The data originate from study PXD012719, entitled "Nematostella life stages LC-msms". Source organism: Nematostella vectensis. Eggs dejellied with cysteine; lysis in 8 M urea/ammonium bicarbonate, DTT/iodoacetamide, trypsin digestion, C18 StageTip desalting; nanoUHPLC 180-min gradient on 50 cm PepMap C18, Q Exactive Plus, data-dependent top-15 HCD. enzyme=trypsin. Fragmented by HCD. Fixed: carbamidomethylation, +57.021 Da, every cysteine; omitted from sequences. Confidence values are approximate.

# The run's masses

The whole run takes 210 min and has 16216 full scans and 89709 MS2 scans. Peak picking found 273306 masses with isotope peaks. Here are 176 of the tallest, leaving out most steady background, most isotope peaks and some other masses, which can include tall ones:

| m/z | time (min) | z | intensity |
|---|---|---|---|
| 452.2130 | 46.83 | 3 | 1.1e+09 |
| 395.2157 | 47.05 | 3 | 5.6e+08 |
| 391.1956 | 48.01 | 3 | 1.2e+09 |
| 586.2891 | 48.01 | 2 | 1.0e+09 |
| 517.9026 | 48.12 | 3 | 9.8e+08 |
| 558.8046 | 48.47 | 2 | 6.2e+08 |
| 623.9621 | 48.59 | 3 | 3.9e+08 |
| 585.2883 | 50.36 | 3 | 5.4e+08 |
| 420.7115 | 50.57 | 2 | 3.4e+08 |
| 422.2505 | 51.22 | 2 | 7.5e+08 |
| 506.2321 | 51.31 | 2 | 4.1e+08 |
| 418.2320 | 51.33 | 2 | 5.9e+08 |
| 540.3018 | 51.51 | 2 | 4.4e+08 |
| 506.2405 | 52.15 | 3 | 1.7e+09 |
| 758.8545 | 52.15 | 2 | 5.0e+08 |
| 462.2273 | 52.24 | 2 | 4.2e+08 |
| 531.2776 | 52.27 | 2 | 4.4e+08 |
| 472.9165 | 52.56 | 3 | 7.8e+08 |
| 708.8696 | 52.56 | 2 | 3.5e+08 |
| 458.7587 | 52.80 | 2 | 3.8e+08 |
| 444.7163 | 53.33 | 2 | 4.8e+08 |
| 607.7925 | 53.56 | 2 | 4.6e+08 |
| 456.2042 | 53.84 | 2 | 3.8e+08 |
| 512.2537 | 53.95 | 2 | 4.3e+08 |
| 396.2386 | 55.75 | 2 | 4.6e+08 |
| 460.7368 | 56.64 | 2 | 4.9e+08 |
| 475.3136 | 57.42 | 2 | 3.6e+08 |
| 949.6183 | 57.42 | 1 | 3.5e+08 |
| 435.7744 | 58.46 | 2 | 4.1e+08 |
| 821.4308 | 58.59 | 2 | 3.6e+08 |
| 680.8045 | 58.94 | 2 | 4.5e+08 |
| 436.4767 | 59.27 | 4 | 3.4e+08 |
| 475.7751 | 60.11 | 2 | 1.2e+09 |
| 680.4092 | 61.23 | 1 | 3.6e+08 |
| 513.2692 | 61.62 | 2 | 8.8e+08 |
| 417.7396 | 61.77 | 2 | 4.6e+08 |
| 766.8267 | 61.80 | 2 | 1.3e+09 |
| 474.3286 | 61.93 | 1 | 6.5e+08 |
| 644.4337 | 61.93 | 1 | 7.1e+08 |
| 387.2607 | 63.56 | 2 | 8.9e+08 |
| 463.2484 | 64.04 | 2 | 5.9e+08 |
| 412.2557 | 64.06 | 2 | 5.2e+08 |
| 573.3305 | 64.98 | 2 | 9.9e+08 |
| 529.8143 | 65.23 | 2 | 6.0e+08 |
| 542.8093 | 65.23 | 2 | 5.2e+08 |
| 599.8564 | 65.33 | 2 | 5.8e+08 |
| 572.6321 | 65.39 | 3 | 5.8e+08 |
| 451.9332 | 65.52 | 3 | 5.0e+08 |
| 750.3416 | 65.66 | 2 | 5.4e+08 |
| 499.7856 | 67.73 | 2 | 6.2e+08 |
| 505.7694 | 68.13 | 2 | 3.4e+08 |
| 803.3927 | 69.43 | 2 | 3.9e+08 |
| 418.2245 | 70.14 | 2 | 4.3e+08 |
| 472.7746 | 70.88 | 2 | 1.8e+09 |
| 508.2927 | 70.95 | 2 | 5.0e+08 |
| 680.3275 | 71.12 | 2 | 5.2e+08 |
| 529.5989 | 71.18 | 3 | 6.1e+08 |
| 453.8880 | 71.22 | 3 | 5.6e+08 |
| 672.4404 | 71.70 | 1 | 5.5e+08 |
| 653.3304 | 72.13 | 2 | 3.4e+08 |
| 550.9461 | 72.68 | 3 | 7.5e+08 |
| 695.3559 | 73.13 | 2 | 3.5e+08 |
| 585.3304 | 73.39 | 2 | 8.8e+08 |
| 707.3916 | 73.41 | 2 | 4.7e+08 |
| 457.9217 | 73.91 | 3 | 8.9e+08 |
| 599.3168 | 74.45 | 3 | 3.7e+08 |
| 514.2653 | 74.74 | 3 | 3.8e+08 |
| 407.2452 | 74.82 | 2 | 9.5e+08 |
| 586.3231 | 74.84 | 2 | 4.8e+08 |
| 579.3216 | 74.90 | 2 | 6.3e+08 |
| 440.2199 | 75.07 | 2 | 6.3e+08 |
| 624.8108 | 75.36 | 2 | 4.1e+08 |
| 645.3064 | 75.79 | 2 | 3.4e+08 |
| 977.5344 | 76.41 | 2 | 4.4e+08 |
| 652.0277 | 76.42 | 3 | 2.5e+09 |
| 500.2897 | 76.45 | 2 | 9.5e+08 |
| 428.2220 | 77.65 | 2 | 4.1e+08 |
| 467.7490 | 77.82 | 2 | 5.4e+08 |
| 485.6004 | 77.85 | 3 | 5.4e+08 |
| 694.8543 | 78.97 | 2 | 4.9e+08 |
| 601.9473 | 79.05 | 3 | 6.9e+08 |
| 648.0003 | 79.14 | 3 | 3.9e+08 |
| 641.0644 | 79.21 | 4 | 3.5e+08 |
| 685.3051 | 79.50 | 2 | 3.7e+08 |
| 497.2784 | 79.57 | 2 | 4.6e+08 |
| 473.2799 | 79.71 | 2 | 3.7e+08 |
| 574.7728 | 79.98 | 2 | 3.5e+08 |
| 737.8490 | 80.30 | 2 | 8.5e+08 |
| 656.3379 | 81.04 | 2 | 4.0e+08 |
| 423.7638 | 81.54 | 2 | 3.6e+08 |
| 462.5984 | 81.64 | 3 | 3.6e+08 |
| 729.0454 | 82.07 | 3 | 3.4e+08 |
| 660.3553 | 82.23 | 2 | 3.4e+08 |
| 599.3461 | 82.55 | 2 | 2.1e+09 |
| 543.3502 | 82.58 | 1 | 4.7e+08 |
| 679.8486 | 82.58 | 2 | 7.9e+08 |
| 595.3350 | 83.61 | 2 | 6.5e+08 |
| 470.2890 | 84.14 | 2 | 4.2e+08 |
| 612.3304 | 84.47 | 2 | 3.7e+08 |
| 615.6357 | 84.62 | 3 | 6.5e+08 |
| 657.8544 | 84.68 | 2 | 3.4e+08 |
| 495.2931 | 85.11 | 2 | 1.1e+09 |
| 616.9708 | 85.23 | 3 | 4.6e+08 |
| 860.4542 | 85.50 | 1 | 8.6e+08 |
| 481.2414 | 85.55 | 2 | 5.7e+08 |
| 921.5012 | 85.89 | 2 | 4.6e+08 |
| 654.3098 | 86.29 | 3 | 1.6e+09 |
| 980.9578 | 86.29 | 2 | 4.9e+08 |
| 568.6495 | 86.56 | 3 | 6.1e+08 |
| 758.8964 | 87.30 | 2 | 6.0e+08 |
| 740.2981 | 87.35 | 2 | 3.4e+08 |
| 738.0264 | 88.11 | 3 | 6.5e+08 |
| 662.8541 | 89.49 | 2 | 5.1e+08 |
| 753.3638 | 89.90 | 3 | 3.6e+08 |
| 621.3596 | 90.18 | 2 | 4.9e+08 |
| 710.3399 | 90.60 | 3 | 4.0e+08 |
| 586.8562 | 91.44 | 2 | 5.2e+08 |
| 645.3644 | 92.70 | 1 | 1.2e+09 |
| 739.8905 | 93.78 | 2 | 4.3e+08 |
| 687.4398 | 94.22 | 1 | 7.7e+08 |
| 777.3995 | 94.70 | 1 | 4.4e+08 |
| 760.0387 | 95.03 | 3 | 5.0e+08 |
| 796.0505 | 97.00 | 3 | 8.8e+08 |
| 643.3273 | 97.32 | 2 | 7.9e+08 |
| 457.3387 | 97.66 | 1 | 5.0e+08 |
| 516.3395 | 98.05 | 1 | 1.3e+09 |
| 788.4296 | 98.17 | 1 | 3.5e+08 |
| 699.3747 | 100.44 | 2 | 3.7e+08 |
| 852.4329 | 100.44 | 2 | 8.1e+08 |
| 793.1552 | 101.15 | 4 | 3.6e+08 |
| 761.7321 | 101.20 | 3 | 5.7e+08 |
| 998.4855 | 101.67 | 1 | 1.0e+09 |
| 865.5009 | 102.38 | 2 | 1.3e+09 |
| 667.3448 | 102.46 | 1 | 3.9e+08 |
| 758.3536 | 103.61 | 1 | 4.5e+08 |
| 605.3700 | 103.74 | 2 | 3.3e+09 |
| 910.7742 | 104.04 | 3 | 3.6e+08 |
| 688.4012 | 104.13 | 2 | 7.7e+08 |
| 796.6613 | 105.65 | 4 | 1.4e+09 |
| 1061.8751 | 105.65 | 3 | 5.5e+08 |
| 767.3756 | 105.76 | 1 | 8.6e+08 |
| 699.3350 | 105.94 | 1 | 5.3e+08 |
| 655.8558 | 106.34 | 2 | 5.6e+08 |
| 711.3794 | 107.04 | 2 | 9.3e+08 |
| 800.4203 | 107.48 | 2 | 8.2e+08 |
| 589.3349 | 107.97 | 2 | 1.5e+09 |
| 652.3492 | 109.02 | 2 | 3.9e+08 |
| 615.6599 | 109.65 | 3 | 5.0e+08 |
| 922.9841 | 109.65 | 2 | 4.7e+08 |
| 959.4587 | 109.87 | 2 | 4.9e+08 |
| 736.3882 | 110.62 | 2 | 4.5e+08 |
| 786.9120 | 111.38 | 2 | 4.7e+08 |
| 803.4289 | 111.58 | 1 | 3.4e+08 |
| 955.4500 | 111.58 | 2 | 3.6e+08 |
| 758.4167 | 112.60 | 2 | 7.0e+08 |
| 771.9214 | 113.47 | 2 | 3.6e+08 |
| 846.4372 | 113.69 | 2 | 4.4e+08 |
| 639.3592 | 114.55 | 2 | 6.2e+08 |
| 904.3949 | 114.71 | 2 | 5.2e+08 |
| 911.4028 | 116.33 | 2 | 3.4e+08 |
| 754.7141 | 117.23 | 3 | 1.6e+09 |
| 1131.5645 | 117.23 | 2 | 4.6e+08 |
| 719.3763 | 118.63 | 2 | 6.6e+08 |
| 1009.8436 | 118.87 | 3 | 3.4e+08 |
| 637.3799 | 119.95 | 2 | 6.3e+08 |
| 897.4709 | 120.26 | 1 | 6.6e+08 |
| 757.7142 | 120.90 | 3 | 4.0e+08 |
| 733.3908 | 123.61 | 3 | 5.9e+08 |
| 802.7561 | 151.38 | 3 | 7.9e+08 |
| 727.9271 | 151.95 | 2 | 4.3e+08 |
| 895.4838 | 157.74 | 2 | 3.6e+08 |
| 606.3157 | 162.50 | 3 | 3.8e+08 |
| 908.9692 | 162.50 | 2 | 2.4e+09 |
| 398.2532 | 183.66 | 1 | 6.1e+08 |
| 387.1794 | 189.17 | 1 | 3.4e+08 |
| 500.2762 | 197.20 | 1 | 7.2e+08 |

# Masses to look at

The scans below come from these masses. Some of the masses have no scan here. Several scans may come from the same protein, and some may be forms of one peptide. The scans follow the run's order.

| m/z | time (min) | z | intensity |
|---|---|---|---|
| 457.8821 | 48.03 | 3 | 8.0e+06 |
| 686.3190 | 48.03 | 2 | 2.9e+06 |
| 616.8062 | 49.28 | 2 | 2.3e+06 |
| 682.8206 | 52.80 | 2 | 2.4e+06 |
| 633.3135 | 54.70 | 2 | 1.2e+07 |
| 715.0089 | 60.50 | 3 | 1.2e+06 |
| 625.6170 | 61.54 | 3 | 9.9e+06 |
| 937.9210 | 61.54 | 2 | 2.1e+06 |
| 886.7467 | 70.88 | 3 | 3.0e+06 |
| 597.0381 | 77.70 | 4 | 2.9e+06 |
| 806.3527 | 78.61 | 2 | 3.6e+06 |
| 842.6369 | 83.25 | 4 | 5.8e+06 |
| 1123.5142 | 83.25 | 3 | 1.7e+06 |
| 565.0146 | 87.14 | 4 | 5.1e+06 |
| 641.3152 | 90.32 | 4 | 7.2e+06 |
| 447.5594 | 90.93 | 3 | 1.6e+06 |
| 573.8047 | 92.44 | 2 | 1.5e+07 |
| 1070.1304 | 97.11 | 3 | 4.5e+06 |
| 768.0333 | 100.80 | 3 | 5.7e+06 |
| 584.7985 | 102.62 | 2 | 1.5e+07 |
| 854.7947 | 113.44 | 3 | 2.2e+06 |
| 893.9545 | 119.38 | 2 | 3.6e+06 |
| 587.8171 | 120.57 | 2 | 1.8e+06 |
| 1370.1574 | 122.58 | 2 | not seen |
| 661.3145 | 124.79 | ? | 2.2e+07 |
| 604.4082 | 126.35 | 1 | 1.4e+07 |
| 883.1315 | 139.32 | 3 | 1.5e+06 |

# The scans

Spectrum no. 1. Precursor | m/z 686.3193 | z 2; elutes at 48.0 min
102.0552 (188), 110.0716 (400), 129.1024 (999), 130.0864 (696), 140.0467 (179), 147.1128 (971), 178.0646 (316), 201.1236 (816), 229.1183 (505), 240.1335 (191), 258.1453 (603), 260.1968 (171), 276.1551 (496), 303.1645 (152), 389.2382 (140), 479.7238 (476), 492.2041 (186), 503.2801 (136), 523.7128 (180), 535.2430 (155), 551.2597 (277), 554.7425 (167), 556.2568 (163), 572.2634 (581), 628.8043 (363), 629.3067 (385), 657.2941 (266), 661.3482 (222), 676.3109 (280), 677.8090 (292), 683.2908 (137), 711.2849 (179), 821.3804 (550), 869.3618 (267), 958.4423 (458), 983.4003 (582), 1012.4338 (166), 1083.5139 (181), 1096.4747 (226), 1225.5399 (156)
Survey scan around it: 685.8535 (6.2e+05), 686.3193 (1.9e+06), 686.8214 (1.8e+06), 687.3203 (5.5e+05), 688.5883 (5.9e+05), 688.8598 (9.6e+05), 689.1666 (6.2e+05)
Peptide call: DLGQHCSANIEK
Confidence: firm, 99%
Other candidates: nothing close
Identified fragments:
y1 147.1128
y2 276.1551
y3 389.2382
y4 503.2801
y6 661.3482
y7 821.3804
y8 958.4423
y8++ 479.7238
y10++ 572.2634
y11++ 628.8043
b2 229.1183
b5 551.2597
b6 711.2849
b8 869.3618
b9 983.4003
b9++ 492.2041
b10 1096.4747
b11 1225.5399
y1-H2O 129.1024
y1-NH3 130.0864
y9-NH3++ 535.2430
a2 201.1236
a3 258.1453
a6 683.2908
precursor-NH3++ 677.8090
immonium E 102.0552
immonium H 110.0716
y11++ M+1 629.3067

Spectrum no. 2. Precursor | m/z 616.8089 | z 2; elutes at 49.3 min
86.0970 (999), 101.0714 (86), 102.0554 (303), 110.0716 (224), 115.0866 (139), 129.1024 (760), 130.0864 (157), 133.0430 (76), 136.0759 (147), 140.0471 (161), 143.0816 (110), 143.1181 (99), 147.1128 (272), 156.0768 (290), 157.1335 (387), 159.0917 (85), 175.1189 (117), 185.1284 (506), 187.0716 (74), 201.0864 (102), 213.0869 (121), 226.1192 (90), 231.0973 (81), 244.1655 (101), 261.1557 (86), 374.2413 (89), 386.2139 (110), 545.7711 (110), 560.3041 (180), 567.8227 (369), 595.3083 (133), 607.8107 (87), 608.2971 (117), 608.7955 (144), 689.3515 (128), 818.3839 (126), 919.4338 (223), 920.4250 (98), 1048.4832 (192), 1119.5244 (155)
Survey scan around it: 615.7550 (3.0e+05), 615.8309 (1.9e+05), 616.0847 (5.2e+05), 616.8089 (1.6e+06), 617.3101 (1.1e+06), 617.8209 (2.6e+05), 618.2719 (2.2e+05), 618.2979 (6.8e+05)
Peptide call: IAETEEGENIK
Confidence: good, 90%
Other candidates: nothing close
Identified fragments:
y1 147.1128
y3 374.2413
y5 560.3041
y6 689.3515
y7 818.3839
y8 919.4338
y9 1048.4832
y10 1119.5244
b2 185.1284
y1-H2O 129.1024
y1-NH3 130.0864
a2 157.1335
precursor-H2O++ 607.8107
precursor-NH3++ 608.2971
internal EG 187.0716
internal AE 201.0864
internal ET-H2O 213.0869
internal ET 231.0973
immonium L/I 86.0970
immonium E 102.0554
precursor-NH3++ M+1 608.7955

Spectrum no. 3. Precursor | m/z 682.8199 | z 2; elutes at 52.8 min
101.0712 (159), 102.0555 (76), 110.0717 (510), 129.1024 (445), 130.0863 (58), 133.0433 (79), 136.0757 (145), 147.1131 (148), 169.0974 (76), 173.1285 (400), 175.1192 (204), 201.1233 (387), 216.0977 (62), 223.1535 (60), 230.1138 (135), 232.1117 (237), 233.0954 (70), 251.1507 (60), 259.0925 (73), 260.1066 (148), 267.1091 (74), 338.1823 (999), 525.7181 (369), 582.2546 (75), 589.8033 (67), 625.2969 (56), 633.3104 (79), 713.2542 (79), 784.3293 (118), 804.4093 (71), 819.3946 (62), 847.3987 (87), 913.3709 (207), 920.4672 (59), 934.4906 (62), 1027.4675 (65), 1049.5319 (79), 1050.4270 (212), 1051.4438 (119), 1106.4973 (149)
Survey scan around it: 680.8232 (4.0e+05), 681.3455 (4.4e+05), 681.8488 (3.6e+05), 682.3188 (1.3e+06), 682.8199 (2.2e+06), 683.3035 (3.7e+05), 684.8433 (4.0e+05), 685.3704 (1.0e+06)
Peptide call: TVIHEEAMDYR at M+1
Confidence: firm, 99%
Other candidates: nothing close
Identified fragments:
y1 175.1192
y2 338.1823
y6 784.3293
y7 913.3709
y8 1050.4270
y8++ 525.7181
y9++ 582.2546
b2 201.1233
a2 173.1285
internal IH-CO 223.1535
internal IH 251.1507
internal EE 259.0925
internal HE 267.1091
immonium E 102.0555
immonium H 110.0717
immonium Y 136.0757

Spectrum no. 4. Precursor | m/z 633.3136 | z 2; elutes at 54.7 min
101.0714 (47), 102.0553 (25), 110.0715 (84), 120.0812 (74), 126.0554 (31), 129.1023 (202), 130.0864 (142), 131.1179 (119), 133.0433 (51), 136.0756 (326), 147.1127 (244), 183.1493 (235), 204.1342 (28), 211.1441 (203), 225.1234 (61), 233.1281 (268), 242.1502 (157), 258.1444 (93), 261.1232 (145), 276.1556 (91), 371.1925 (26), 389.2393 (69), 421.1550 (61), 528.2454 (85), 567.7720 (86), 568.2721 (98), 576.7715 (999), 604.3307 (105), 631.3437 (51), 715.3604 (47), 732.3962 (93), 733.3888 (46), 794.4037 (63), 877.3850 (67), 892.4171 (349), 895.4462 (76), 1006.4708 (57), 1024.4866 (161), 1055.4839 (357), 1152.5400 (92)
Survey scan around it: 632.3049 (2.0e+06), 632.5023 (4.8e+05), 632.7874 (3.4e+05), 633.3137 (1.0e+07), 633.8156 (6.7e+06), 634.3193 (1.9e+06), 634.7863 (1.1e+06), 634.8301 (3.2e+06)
Peptide call: LPYCQSQLEK
Confidence: firm, 99%
Other candidates: nothing close
Identified fragments:
y1 147.1127
y2 276.1556
y3 389.2393
y5 604.3307
y6 732.3962
y7 892.4171
y8 1055.4839
y8++ 528.2454
y9 1152.5400
y9++ 576.7715
b2 211.1441
b7 877.3850
y1-H2O 129.1023
y1-NH3 130.0864
y2-H2O 258.1444
y6-NH3 715.3604
y9-H2O++ 567.7720
a2 183.1493
internal PY-CO 233.1281
internal QL 242.1502
internal PY 261.1232
internal QLE 371.1925
internal PYC 421.1550
immonium Q 101.0714
immonium E 102.0553
immonium C(cam) 133.0433
immonium Y 136.0756
y9-H2O++ M+1 568.2721

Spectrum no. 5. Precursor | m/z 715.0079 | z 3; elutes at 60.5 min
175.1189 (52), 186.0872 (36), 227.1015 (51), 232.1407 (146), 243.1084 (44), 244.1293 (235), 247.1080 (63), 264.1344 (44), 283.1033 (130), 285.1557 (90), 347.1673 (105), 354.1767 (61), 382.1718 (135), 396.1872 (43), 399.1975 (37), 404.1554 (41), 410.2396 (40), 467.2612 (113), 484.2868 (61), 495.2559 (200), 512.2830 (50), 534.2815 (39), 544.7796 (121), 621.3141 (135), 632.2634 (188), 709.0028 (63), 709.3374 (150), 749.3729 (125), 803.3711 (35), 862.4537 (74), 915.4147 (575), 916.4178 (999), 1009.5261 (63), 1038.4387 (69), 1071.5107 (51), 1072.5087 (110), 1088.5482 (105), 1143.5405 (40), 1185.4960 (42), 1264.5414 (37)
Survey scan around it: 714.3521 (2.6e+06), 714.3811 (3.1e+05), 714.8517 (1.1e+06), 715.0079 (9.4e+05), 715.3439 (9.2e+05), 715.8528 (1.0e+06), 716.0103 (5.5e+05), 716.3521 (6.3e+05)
Peptide call: QYEDYKLDPELQSACKR
Confidence: good, 90%
Other candidates: nothing close
Identified fragments:
y1 175.1189
y4 534.2815
y5 621.3141
y6 749.3729
y7 862.4537
y9 1088.5482
y9++ 544.7796
b8-NH3 1038.4387
b10-NH3 1264.5414
a2 264.1344
precursor-H2O+++ 709.0028
precursor-NH3+++ 709.3374

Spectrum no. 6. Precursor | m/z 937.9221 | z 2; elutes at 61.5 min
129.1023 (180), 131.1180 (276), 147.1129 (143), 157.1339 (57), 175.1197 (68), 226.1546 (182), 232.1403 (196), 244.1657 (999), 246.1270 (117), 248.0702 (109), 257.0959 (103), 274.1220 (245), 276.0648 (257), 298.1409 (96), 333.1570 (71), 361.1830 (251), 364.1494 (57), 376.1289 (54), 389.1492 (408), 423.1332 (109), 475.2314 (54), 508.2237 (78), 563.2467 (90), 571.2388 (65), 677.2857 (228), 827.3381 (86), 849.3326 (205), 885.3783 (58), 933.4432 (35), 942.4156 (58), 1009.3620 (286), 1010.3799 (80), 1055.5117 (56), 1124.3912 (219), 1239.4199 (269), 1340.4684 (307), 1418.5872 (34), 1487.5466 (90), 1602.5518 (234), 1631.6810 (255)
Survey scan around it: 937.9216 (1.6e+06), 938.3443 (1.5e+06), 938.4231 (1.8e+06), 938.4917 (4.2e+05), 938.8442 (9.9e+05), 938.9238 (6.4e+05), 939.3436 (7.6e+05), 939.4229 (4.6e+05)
Peptide call: SCQSTIQHLCSDVDPK
Confidence: good, 90%
Other candidates: nothing close
Identified fragments:
y1 147.1129
y2 244.1657
y8 933.4432
b2 248.0702
b3 376.1289
b8 942.4156
b14 1631.6810
y1-H2O 129.1023
y2-H2O 226.1546

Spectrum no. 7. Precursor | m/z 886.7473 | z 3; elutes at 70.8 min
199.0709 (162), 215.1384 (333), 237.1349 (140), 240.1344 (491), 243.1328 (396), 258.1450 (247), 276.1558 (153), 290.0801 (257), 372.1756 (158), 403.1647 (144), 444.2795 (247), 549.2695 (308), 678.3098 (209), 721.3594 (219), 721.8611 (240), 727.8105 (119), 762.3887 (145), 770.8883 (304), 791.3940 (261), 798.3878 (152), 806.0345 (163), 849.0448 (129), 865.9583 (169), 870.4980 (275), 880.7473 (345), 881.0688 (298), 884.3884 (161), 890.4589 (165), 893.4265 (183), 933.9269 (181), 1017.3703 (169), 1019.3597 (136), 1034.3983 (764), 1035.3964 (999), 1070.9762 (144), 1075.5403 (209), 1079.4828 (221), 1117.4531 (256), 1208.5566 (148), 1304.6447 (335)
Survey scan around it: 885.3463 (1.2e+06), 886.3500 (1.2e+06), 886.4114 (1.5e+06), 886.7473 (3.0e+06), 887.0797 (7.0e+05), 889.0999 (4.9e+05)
Peptide call: IEEKEEDEDVHTQNAVIECLEK at M+1
Confidence: firm, 99%
Other candidates: nothing close
Identified fragments:
y2 276.1558
y4 549.2695
y5 678.3098
y6 791.3940
y7 890.4589
y9 1075.5403
y11 1304.6447
y12++ 721.3594
y13++ 770.8883
y18++ 1079.4828
b2 243.1328
b3 372.1756
b9 1117.4531
b12++ 727.8105
b15++ 884.3884
b16++ 933.9269
y2-H2O 258.1450
y13-NH3++ 762.3887
y18-NH3++ 1070.9762
a2 215.1384
precursor-NH3+++ 880.7473
internal VH 237.1349
internal EC 290.0801
internal IEC 403.1647
y12++ M+1 721.8611

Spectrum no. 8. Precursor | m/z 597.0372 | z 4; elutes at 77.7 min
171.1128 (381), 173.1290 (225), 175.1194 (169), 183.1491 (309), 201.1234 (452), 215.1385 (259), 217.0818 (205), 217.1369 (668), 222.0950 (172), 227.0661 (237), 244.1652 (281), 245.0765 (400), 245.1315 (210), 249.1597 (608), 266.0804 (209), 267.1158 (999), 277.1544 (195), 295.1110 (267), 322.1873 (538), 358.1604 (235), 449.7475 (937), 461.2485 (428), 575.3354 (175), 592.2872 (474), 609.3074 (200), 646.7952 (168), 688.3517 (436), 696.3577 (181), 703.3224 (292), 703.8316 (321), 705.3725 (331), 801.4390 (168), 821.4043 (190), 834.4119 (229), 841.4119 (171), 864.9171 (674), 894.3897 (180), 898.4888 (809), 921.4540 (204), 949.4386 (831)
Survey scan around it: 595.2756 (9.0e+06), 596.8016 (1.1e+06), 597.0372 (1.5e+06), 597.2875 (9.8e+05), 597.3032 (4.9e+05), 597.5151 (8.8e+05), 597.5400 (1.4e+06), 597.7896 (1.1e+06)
Peptide call: AVEDEISNECHNLLWHYKK
Confidence: good, 90%
Other candidates: nothing close
Identified fragments:
y4 575.3354
y12++ 821.4043
y13++ 864.9171
y14++ 921.4540
b2 171.1128

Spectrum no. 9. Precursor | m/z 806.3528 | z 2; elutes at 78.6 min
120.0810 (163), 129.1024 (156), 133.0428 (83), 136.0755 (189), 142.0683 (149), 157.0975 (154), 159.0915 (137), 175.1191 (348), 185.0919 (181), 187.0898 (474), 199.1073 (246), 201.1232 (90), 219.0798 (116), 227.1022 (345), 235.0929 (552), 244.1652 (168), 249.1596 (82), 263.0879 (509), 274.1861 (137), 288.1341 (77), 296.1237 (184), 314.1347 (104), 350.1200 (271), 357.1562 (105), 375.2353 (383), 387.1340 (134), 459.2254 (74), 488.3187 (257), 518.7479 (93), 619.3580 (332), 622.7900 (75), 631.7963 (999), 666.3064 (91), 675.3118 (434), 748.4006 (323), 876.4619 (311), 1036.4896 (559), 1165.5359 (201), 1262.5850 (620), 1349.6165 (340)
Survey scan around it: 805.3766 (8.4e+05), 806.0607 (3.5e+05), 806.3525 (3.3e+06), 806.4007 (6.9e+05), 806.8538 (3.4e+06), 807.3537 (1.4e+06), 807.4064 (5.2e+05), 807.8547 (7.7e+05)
Peptide call: MMSPECQEMLTVR
Confidence: firm, 99%
Other candidates: nothing close
Identified fragments:
y1 175.1191
y2 274.1861
y3 375.2353
y4 488.3187
y5 619.3580
y6 748.4006
y7 876.4619
y8 1036.4896
y8++ 518.7479
y9 1165.5359
y10 1262.5850
y10++ 631.7963
y11 1349.6165
y11++ 675.3118
b2 263.0879
b3 350.1200
y10-H2O++ 622.7900
y11-H2O++ 666.3064
a2 235.0929
internal SP-CO 157.0975
internal SP 185.0919
internal PE-CO 199.1073
internal TV 201.1232
internal MS 219.0798
internal PE 227.1022
internal SPE-H2O 296.1237
internal SPE 314.1347
internal PEC 387.1340
immonium C(cam) 133.0428

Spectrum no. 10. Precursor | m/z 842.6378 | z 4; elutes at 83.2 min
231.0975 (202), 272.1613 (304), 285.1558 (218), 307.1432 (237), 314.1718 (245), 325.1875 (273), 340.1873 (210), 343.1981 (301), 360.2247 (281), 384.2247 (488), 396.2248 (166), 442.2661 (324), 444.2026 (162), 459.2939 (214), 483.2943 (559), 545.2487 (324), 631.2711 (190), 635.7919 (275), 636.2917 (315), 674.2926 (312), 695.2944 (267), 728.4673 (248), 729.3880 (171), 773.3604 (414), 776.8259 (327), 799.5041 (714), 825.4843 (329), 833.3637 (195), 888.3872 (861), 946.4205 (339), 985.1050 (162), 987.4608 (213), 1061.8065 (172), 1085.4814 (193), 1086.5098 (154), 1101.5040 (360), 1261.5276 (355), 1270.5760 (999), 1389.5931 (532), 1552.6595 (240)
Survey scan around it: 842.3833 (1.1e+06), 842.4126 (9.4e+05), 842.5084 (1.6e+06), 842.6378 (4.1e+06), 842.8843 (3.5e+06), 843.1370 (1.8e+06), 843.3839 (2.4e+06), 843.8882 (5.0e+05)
Peptide call: IAETEEGENIKFNPELYGACNVDVETHCK at M+1
Confidence: good, 95%
Other candidates: nothing close
Identified fragments:
y2 307.1432
y3 444.2026
y4 545.2487
y5 674.2926
y6 773.3604
y7 888.3872
y8 987.4608
y9 1101.5040
y10 1261.5276
y10++ 631.2711
y12 1389.5931
y12++ 695.2944
y13 1552.6595
y13++ 776.8259
y14++ 833.3637
y16++ 946.4205
b3 314.1718
b10 1086.5098
internal ET 231.0975
internal PEL 340.1873

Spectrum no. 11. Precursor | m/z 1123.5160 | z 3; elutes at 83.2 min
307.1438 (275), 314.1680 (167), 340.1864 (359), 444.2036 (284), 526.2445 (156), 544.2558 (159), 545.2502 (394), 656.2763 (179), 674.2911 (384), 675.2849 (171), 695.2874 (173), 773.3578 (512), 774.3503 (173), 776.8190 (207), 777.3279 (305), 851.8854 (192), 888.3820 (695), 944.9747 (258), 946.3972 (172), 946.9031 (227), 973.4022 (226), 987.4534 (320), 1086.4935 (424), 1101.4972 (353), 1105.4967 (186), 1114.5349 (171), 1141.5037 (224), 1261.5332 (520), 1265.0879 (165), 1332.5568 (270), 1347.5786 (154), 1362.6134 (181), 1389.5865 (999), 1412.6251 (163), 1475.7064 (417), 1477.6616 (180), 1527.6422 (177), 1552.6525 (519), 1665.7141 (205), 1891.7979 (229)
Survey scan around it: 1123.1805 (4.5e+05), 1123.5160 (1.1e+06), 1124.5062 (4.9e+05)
Peptide call: IAETEEGENIKFNPELYGACNVDVETHCK at M+2
Confidence: good, 85%
Other candidates: IAETEEGENIKFN[Deamidated]PELYGACNVDVETHCK at M+1 (speculative, 10%)
Identified fragments, assuming the first:
y2 307.1438
y3 444.2036
y4 545.2502
y5 674.2911
y6 773.3578
y7 888.3820
y8 987.4534
y9 1101.4972
y10 1261.5332
y11 1332.5568
y12 1389.5865
y12++ 695.2874
y13 1552.6525
y13++ 776.8190
y14 1665.7141
y16 1891.7979
b3 314.1680
b5 544.2558
b9 973.4022
b10 1086.4935
b13 1475.7064
y5-H2O 656.2763
b5-H2O 526.2445
internal PEL 340.1864
y13++ M+1 777.3279

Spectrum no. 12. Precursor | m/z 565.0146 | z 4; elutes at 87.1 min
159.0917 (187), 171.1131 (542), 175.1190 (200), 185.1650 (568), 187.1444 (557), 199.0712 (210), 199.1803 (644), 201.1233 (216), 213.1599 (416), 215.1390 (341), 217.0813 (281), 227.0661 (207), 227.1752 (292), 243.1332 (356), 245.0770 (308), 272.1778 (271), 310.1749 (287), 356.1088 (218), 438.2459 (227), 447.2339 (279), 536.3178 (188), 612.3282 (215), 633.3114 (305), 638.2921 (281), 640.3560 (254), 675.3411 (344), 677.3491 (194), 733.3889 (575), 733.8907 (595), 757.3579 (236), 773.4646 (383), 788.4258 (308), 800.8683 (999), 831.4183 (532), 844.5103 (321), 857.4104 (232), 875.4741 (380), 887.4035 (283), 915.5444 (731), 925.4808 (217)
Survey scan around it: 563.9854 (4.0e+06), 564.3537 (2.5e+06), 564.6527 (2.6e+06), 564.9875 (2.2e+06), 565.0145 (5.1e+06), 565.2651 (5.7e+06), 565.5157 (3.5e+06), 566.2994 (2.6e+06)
Against scan 8, the neutral mass is about 128.09 Da lighter. The peaks in common include that scan's b2. Shifted by that mass, divided by the ion's charge: scan 8's y4 to 447.2339 (y3 here), y12++ to 757.3579 (y11++ here), y13++ to 800.8683 (y12++ here), y14++ to 857.4104 (y13++ here).
Peptide call: AVEDEISNECHNLLWHYK
Confidence: good, 90%
Other candidates: nothing close
Identified fragments:
y2 310.1749
y3 447.2339
y4 633.3114
y11++ 757.3579
y12++ 800.8683
y13++ 857.4104
b2 171.1131
immonium W 159.0917

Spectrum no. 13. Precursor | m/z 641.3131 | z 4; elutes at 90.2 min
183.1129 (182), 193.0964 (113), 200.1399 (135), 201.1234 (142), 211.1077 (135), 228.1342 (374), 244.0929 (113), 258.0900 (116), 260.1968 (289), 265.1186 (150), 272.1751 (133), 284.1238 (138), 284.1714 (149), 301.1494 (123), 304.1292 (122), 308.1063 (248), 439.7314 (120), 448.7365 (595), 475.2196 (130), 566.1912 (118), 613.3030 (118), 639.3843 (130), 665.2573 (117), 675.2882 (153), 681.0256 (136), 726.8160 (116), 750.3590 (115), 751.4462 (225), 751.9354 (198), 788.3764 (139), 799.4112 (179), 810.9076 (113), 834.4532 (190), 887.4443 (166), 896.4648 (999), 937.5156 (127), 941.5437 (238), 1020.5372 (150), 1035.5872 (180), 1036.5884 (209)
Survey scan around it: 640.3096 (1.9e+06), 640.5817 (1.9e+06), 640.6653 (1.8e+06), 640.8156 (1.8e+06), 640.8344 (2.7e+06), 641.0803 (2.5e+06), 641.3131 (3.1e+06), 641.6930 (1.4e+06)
Peptide call: FCEEVITKGDSEGVLPCLIEHK at M+2
Confidence: good, 90%
Other candidates: nothing close
Identified fragments:
y2 284.1714
y5 639.3843
y6 799.4112
y7 896.4648
y7++ 448.7365
b2 308.1063
b4 566.1912
b5 665.2573
b13++ 726.8160
y7-H2O++ 439.7314
internal KGD 301.1494
internal PCLIE 613.3030
internal PCLIEH 750.3590

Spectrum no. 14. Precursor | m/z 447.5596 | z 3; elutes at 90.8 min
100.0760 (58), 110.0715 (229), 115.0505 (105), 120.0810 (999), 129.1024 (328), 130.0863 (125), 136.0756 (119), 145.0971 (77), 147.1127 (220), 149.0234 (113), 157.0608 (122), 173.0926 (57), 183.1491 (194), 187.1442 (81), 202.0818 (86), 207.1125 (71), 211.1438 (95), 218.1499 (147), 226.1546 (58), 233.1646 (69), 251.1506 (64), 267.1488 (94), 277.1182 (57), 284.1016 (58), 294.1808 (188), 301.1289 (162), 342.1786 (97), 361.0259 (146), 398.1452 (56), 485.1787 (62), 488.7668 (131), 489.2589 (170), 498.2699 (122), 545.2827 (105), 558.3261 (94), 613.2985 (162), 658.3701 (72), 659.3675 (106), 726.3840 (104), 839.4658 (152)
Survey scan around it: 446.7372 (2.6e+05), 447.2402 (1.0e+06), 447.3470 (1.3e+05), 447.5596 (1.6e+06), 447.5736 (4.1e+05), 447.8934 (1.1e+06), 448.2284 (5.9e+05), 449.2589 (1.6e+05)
Peptide call: SNYHLIDGFFK
Confidence: firm, 99%
Other candidates: nothing close
Identified fragments:
y1 147.1127
y2 294.1808
y4 498.2699
y5 613.2985
y6 726.3840
y7 839.4658
y8++ 488.7668
b2 202.0818
y1-H2O 129.1024
y1-NH3 130.0863
b4-NH3 485.1787
internal HL 251.1506
internal YH 301.1289
immonium H 110.0715
immonium F 120.0810
immonium Y 136.0756

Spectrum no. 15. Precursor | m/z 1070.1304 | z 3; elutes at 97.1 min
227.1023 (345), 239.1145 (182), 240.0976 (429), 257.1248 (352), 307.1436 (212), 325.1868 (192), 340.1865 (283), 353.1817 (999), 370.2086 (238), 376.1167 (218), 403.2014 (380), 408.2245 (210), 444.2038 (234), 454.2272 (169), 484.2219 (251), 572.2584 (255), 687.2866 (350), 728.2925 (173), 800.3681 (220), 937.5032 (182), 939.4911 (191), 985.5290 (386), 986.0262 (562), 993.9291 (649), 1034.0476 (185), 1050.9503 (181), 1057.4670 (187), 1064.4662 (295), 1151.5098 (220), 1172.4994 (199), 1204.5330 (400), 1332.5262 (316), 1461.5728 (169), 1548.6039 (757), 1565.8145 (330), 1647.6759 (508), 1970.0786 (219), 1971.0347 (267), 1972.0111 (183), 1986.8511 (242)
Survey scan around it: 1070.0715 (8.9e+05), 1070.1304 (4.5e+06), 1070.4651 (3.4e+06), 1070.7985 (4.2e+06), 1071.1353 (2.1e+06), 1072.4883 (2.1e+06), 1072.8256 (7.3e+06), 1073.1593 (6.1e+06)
Peptide call: QQLMEDYSINPEIVSECDQEIDQHCK
Confidence: firm, 99%
Other candidates: nothing close
Identified fragments:
y2 307.1436
y3 444.2038
y4 572.2584
y5 687.2866
y6 800.3681
y8 1057.4670
y9 1172.4994
y10 1332.5262
y11 1461.5728
y12 1548.6039
y13 1647.6759
y16 1986.8511
y16++ 993.9291
y17++ 1050.9503
b2 257.1248
b3 370.2086
b2-H2O 239.1145
b2-NH3 240.0976
b3-NH3 353.1817
b4-NH3 484.2219
b6-NH3 728.2925
b10-H2O 1204.5330
precursor-NH3+++ 1064.4662
internal PE 227.1023
internal INP 325.1868
internal PEI 340.1865
internal MED 376.1167
internal INPE 454.2272

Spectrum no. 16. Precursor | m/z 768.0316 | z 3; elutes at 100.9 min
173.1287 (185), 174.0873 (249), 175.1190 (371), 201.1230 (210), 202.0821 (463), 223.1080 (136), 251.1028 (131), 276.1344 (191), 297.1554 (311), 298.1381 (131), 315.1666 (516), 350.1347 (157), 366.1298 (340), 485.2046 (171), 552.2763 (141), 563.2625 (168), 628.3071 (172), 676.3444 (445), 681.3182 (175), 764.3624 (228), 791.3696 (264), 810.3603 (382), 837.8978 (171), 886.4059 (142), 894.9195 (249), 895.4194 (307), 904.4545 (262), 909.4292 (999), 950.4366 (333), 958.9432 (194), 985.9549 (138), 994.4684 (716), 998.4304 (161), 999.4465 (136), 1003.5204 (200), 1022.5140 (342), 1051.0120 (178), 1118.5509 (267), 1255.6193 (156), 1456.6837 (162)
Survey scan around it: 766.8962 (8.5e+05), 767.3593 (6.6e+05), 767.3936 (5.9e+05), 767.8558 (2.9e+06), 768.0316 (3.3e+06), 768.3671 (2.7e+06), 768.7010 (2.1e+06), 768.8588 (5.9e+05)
Peptide call: NSLAQNFASNHDVLDLCIDR
Confidence: firm, 99%
Other candidates: nothing close
Identified fragments:
y1 175.1190
y4 563.2625
y5 676.3444
y6 791.3696
y7 904.4545
y8 1003.5204
y9 1118.5509
y10 1255.6193
y12 1456.6837
y13++ 764.3624
y14++ 837.8978
y15++ 894.9195
y16++ 958.9432
y17++ 994.4684
y18++ 1051.0120
b2 202.0821
b3 315.1666
b6 628.3071
b17++ 950.4366
y15-NH3++ 886.4059
y17-NH3++ 985.9549
b3-H2O 297.1554
b3-NH3 298.1381
a2 174.0873
internal SL-CO 173.1287
internal SL 201.1230
y15++ M+1 895.4194

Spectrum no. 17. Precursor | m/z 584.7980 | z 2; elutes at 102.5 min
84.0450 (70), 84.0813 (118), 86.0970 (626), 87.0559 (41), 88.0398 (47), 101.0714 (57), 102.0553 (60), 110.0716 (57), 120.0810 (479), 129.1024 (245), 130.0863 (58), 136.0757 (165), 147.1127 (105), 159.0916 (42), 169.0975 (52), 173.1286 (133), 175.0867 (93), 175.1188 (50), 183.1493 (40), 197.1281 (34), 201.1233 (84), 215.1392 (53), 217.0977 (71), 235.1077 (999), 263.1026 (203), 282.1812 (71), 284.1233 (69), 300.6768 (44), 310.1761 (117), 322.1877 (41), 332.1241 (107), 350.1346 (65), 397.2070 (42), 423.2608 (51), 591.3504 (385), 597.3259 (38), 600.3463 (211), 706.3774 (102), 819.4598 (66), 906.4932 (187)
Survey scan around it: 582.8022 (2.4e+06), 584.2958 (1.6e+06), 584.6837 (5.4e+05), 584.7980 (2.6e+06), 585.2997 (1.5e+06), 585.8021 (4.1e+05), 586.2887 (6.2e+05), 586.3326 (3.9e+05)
Peptide call: DFSLDPALYK
Confidence: firm, 99%
Other candidates: nothing close
Identified fragments:
y1 147.1127
y2 310.1761
y3 423.2608
y5 591.3504
y6 706.3774
y7 819.4598
y8 906.4932
b2 263.1026
b3 350.1346
y1-H2O 129.1024
y1-NH3 130.0863
b3-H2O 332.1241
a1 88.0398
a2 235.1077
internal PA 169.0975
internal SL-CO 173.1286
internal SL 201.1233
internal PAL 282.1812
internal DPA 284.1233
internal LDPA 397.2070
immonium K-NH3 84.0813
immonium L/I 86.0970
immonium F 120.0810
immonium Y 136.0757

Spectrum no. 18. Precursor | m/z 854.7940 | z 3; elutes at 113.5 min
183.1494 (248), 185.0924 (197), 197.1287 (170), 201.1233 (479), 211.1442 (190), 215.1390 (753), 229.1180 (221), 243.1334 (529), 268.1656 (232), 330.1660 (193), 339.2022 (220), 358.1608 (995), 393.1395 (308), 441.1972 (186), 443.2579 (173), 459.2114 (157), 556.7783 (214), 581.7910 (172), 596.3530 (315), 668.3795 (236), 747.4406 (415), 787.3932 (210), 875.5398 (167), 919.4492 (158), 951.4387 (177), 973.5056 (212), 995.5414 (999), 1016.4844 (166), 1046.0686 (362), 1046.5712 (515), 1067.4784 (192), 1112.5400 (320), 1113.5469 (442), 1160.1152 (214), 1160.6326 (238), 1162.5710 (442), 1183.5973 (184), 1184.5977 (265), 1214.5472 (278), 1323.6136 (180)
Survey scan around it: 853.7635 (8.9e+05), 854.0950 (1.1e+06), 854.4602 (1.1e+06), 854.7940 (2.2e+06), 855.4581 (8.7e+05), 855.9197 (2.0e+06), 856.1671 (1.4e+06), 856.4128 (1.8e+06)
Peptide call: LEDITPLQFYTEHVKPLYNIK at M+1
Confidence: good, 90%
Other candidates: nothing close
Identified fragments:
y6 747.4406
y7 875.5398
y16++ 995.5414
y17++ 1046.0686
y19++ 1160.1152
b2 243.1334
b3 358.1608
a2 215.1390
a3 330.1660
internal PLQ 339.2022
internal EDIT 459.2114
y17++ M+1 1046.5712

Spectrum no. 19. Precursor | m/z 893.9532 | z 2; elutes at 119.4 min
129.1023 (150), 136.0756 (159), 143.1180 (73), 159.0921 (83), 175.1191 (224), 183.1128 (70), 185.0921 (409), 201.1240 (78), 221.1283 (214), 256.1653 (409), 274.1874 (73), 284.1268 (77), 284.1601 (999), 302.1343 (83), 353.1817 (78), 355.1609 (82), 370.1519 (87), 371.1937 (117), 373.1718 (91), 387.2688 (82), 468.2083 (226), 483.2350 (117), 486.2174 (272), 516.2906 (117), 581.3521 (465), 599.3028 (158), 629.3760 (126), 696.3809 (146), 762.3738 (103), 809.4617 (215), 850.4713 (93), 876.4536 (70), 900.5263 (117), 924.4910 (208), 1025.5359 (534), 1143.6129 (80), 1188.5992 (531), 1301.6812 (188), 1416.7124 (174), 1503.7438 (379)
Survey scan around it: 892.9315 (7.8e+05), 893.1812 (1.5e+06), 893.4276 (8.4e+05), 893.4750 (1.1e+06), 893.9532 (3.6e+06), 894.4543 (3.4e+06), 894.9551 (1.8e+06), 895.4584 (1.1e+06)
Peptide call: [Acetyl]-AAVSDLYTDLDGHLVR
Confidence: firm, 99%
Other candidates: nothing close
Identified fragments:
y1 175.1191
y2 274.1874
y3 387.2688
y5 581.3521
y6 696.3809
y7 809.4617
y8 924.4910
y9 1025.5359
y10 1188.5992
y11 1301.6812
y12 1416.7124
y13 1503.7438
b2 185.0921
b3 284.1601
b4 371.1937
b5 486.2174
b6 599.3028
b7 762.3738
b4-H2O 353.1817
b5-H2O 468.2083
a3 256.1653
internal VSD-H2O 284.1268
internal VSD 302.1343
internal AVSD 373.1718
immonium Y 136.0756

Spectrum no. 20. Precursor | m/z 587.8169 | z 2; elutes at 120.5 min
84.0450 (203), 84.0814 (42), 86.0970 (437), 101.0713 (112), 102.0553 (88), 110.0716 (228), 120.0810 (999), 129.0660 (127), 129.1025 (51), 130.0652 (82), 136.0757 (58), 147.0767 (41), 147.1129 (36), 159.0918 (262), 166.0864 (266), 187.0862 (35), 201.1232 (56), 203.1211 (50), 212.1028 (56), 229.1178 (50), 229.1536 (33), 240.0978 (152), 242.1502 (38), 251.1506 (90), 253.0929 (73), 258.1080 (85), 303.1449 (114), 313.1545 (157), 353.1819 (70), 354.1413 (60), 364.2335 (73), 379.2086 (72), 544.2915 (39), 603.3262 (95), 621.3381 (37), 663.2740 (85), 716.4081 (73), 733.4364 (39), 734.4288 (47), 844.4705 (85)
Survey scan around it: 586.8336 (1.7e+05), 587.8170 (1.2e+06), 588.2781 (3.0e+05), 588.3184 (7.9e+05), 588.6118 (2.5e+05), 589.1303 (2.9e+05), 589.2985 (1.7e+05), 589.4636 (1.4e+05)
Peptide call: EQLLHLQFF
Confidence: firm, 99%
Other candidates: nothing close
Identified fragments:
y1 166.0864
y2 313.1545
b2 258.1080
b5 621.3381
b6 734.4288
b2-H2O 240.0978
b3-H2O 353.1819
b5-H2O 603.3262
b6-H2O 716.4081
b7-H2O 844.4705
a1 102.0553
internal QL 242.1502
internal LH 251.1506
internal LLH 364.2335
internal HLQ 379.2086
immonium E-H2O 84.0450
immonium L/I 86.0970
immonium Q 101.0713
immonium H 110.0716
immonium F 120.0810

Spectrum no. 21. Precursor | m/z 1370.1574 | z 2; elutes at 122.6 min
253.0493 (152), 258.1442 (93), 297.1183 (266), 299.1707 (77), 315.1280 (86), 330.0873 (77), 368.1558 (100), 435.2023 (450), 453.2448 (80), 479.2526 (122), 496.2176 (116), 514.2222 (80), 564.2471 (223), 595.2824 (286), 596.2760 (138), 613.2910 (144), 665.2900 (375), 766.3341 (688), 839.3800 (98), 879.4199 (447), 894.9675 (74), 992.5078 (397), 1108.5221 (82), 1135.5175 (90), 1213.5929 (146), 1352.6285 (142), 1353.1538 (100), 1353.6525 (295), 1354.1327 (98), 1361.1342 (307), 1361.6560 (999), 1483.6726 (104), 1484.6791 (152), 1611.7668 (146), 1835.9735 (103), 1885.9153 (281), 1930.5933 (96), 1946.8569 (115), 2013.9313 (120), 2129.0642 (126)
Peptide call: EGQAQVLECLKDNFDILTTECQK
Confidence: firm, 99%
Other candidates: nothing close
Identified fragments:
y3 435.2023
y4 564.2471
y5 665.2900
y6 766.3341
y7 879.4199
y8 992.5078
y12 1483.6726
y13 1611.7668
y16 2013.9313
b3 315.1280
b5 514.2222
b6 613.2910
y2-NH3 258.1442
b3-H2O 297.1183
b4-H2O 368.1558
b5-H2O 496.2176
b6-H2O 595.2824
b6-NH3 596.2760
b12-H2O 1353.6525
precursor-H2O++ 1361.1342
precursor-NH3++ 1361.6560
internal AQV 299.1707
y12 M+1 1484.6791

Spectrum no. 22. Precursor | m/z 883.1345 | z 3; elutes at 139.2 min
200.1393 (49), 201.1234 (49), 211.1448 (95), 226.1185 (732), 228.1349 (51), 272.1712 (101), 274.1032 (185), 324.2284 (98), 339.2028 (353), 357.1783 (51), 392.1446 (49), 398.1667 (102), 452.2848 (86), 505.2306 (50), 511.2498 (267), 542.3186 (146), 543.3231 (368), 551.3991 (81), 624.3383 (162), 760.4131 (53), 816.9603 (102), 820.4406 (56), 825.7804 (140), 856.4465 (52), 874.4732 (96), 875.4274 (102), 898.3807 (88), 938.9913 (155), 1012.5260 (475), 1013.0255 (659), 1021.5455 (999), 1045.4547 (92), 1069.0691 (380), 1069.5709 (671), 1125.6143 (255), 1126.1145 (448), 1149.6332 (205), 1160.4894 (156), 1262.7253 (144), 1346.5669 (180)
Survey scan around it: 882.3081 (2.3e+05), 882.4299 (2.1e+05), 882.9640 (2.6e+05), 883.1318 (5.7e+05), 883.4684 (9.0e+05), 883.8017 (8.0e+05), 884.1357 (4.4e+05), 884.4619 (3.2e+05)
Peptide call: GDPQLLFEDIQELKPTFFASVPR
Confidence: firm, 99%
Other candidates: nothing close
Identified fragments:
y2 272.1712
y9 1021.5455
y10 1149.6332
y11 1262.7253
y13++ 760.4131
y14++ 816.9603
y15++ 874.4732
y16++ 938.9913
y17++ 1012.5260
y18++ 1069.0691
y19++ 1125.6143
y21+++ 825.7804
b4 398.1667
b5 511.2498
b6 624.3383
internal PQ 226.1185
internal PQL 339.2028
internal DIQ 357.1783
internal FED 392.1446
internal PQLL 452.2848
internal LFED 505.2306
y17++ M+1 1013.0255
y18++ M+1 1069.5709
y19++ M+1 1126.1145

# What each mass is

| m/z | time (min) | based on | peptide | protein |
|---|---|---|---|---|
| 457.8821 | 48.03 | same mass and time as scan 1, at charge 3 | DLGQHCSANIEK | Golgi apparatus protein 1 (A7RHA9) |
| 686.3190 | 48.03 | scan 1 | DLGQHCSANIEK | Golgi apparatus protein 1 (A7RHA9) |
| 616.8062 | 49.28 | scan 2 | IAETEEGENIK | Golgi apparatus protein 1 (A7RHA9) |
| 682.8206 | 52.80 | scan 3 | TVIHEEAMDYR at M+1 | Golgi apparatus protein 1 (A7RHA9) |
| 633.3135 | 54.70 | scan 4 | LPYCQSQLEK | Golgi apparatus protein 1 (A7RHA9) |
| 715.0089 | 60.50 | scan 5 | QYEDYKLDPELQSACKR | Golgi apparatus protein 1 (A7RHA9) |
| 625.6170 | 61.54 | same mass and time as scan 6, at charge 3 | SCQSTIQHLCSDVDPK | Golgi apparatus protein 1 (A7RHA9) |
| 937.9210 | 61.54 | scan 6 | SCQSTIQHLCSDVDPK | Golgi apparatus protein 1 (A7RHA9) |
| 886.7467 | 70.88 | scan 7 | IEEKEEDEDVHTQNAVIECLEK at M+1 | Golgi apparatus protein 1 (A7RHA9) |
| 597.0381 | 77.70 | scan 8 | AVEDEISNECHNLLWHYKK | Golgi apparatus protein 1 (A7RHA9) |
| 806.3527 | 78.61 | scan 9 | MMSPECQEMLTVR | Golgi apparatus protein 1 (A7RHA9) |
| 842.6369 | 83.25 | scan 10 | IAETEEGENIKFNPELYGACNVDVETHCK at M+1 | Golgi apparatus protein 1 (A7RHA9) |
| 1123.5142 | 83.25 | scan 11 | IAETEEGENIKFNPELYGACNVDVETHCK at M+2 | Golgi apparatus protein 1 (A7RHA9) |
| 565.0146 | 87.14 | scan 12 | AVEDEISNECHNLLWHYK | Golgi apparatus protein 1 (A7RHA9) |
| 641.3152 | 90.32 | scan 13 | FCEEVITKGDSEGVLPCLIEHK at M+2 | Golgi apparatus protein 1 (A7RHA9) |
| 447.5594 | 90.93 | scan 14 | SNYHLIDGFFK | Golgi apparatus protein 1 (A7RHA9) |
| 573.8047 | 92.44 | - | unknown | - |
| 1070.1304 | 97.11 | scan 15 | QQLMEDYSINPEIVSECDQEIDQHCK | Golgi apparatus protein 1 (A7RHA9) |
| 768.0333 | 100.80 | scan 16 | NSLAQNFASNHDVLDLCIDR | Bleomycin hydrolase (A7RM23) |
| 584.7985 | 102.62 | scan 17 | DFSLDPALYK | Golgi apparatus protein 1 (A7RHA9) |
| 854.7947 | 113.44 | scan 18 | LEDITPLQFYTEHVKPLYNIK at M+1 | Bleomycin hydrolase (A7RM23) |
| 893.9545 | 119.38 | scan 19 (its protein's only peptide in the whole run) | [Acetyl]-AAVSDLYTDLDGHLVR | JmjC domain-containing protein (A7SZQ5) (rests on one peptide) |
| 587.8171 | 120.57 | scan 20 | EQLLHLQFF | Golgi apparatus protein 1 (A7RHA9) |
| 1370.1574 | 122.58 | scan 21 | EGQAQVLECLKDNFDILTTECQK | Golgi apparatus protein 1 (A7RHA9) |
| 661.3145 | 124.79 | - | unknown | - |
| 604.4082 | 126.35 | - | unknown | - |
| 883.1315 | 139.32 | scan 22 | GDPQLLFEDIQELKPTFFASVPR | Long-chain-fatty-acid--CoA ligase (A7RSR3) |

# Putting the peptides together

- Scans 1, 2, 3, 4, 5, 6, 7, 8, 9, 10, 11, 12, 13, 14, 15, 17, 20 and 21: 17 peptides of Golgi apparatus protein 1 (NEMVEDRAFT_v1g81294, A7RHA9). These scans cover residues 35-53, 76-85, 121-131, 145-166, 234-246, 320-345, 439-447, 451-460, 535-546, 596-617, 698-726, 730-752, 774-789, 819-835 and 879-889 of its 1065 residues.
- Scans 16 and 18: 2 peptides of Bleomycin hydrolase (NEMVEDRAFT_v1g86594, A7RM23). These scans cover residues 28-47 and 248-268 of its 474 residues.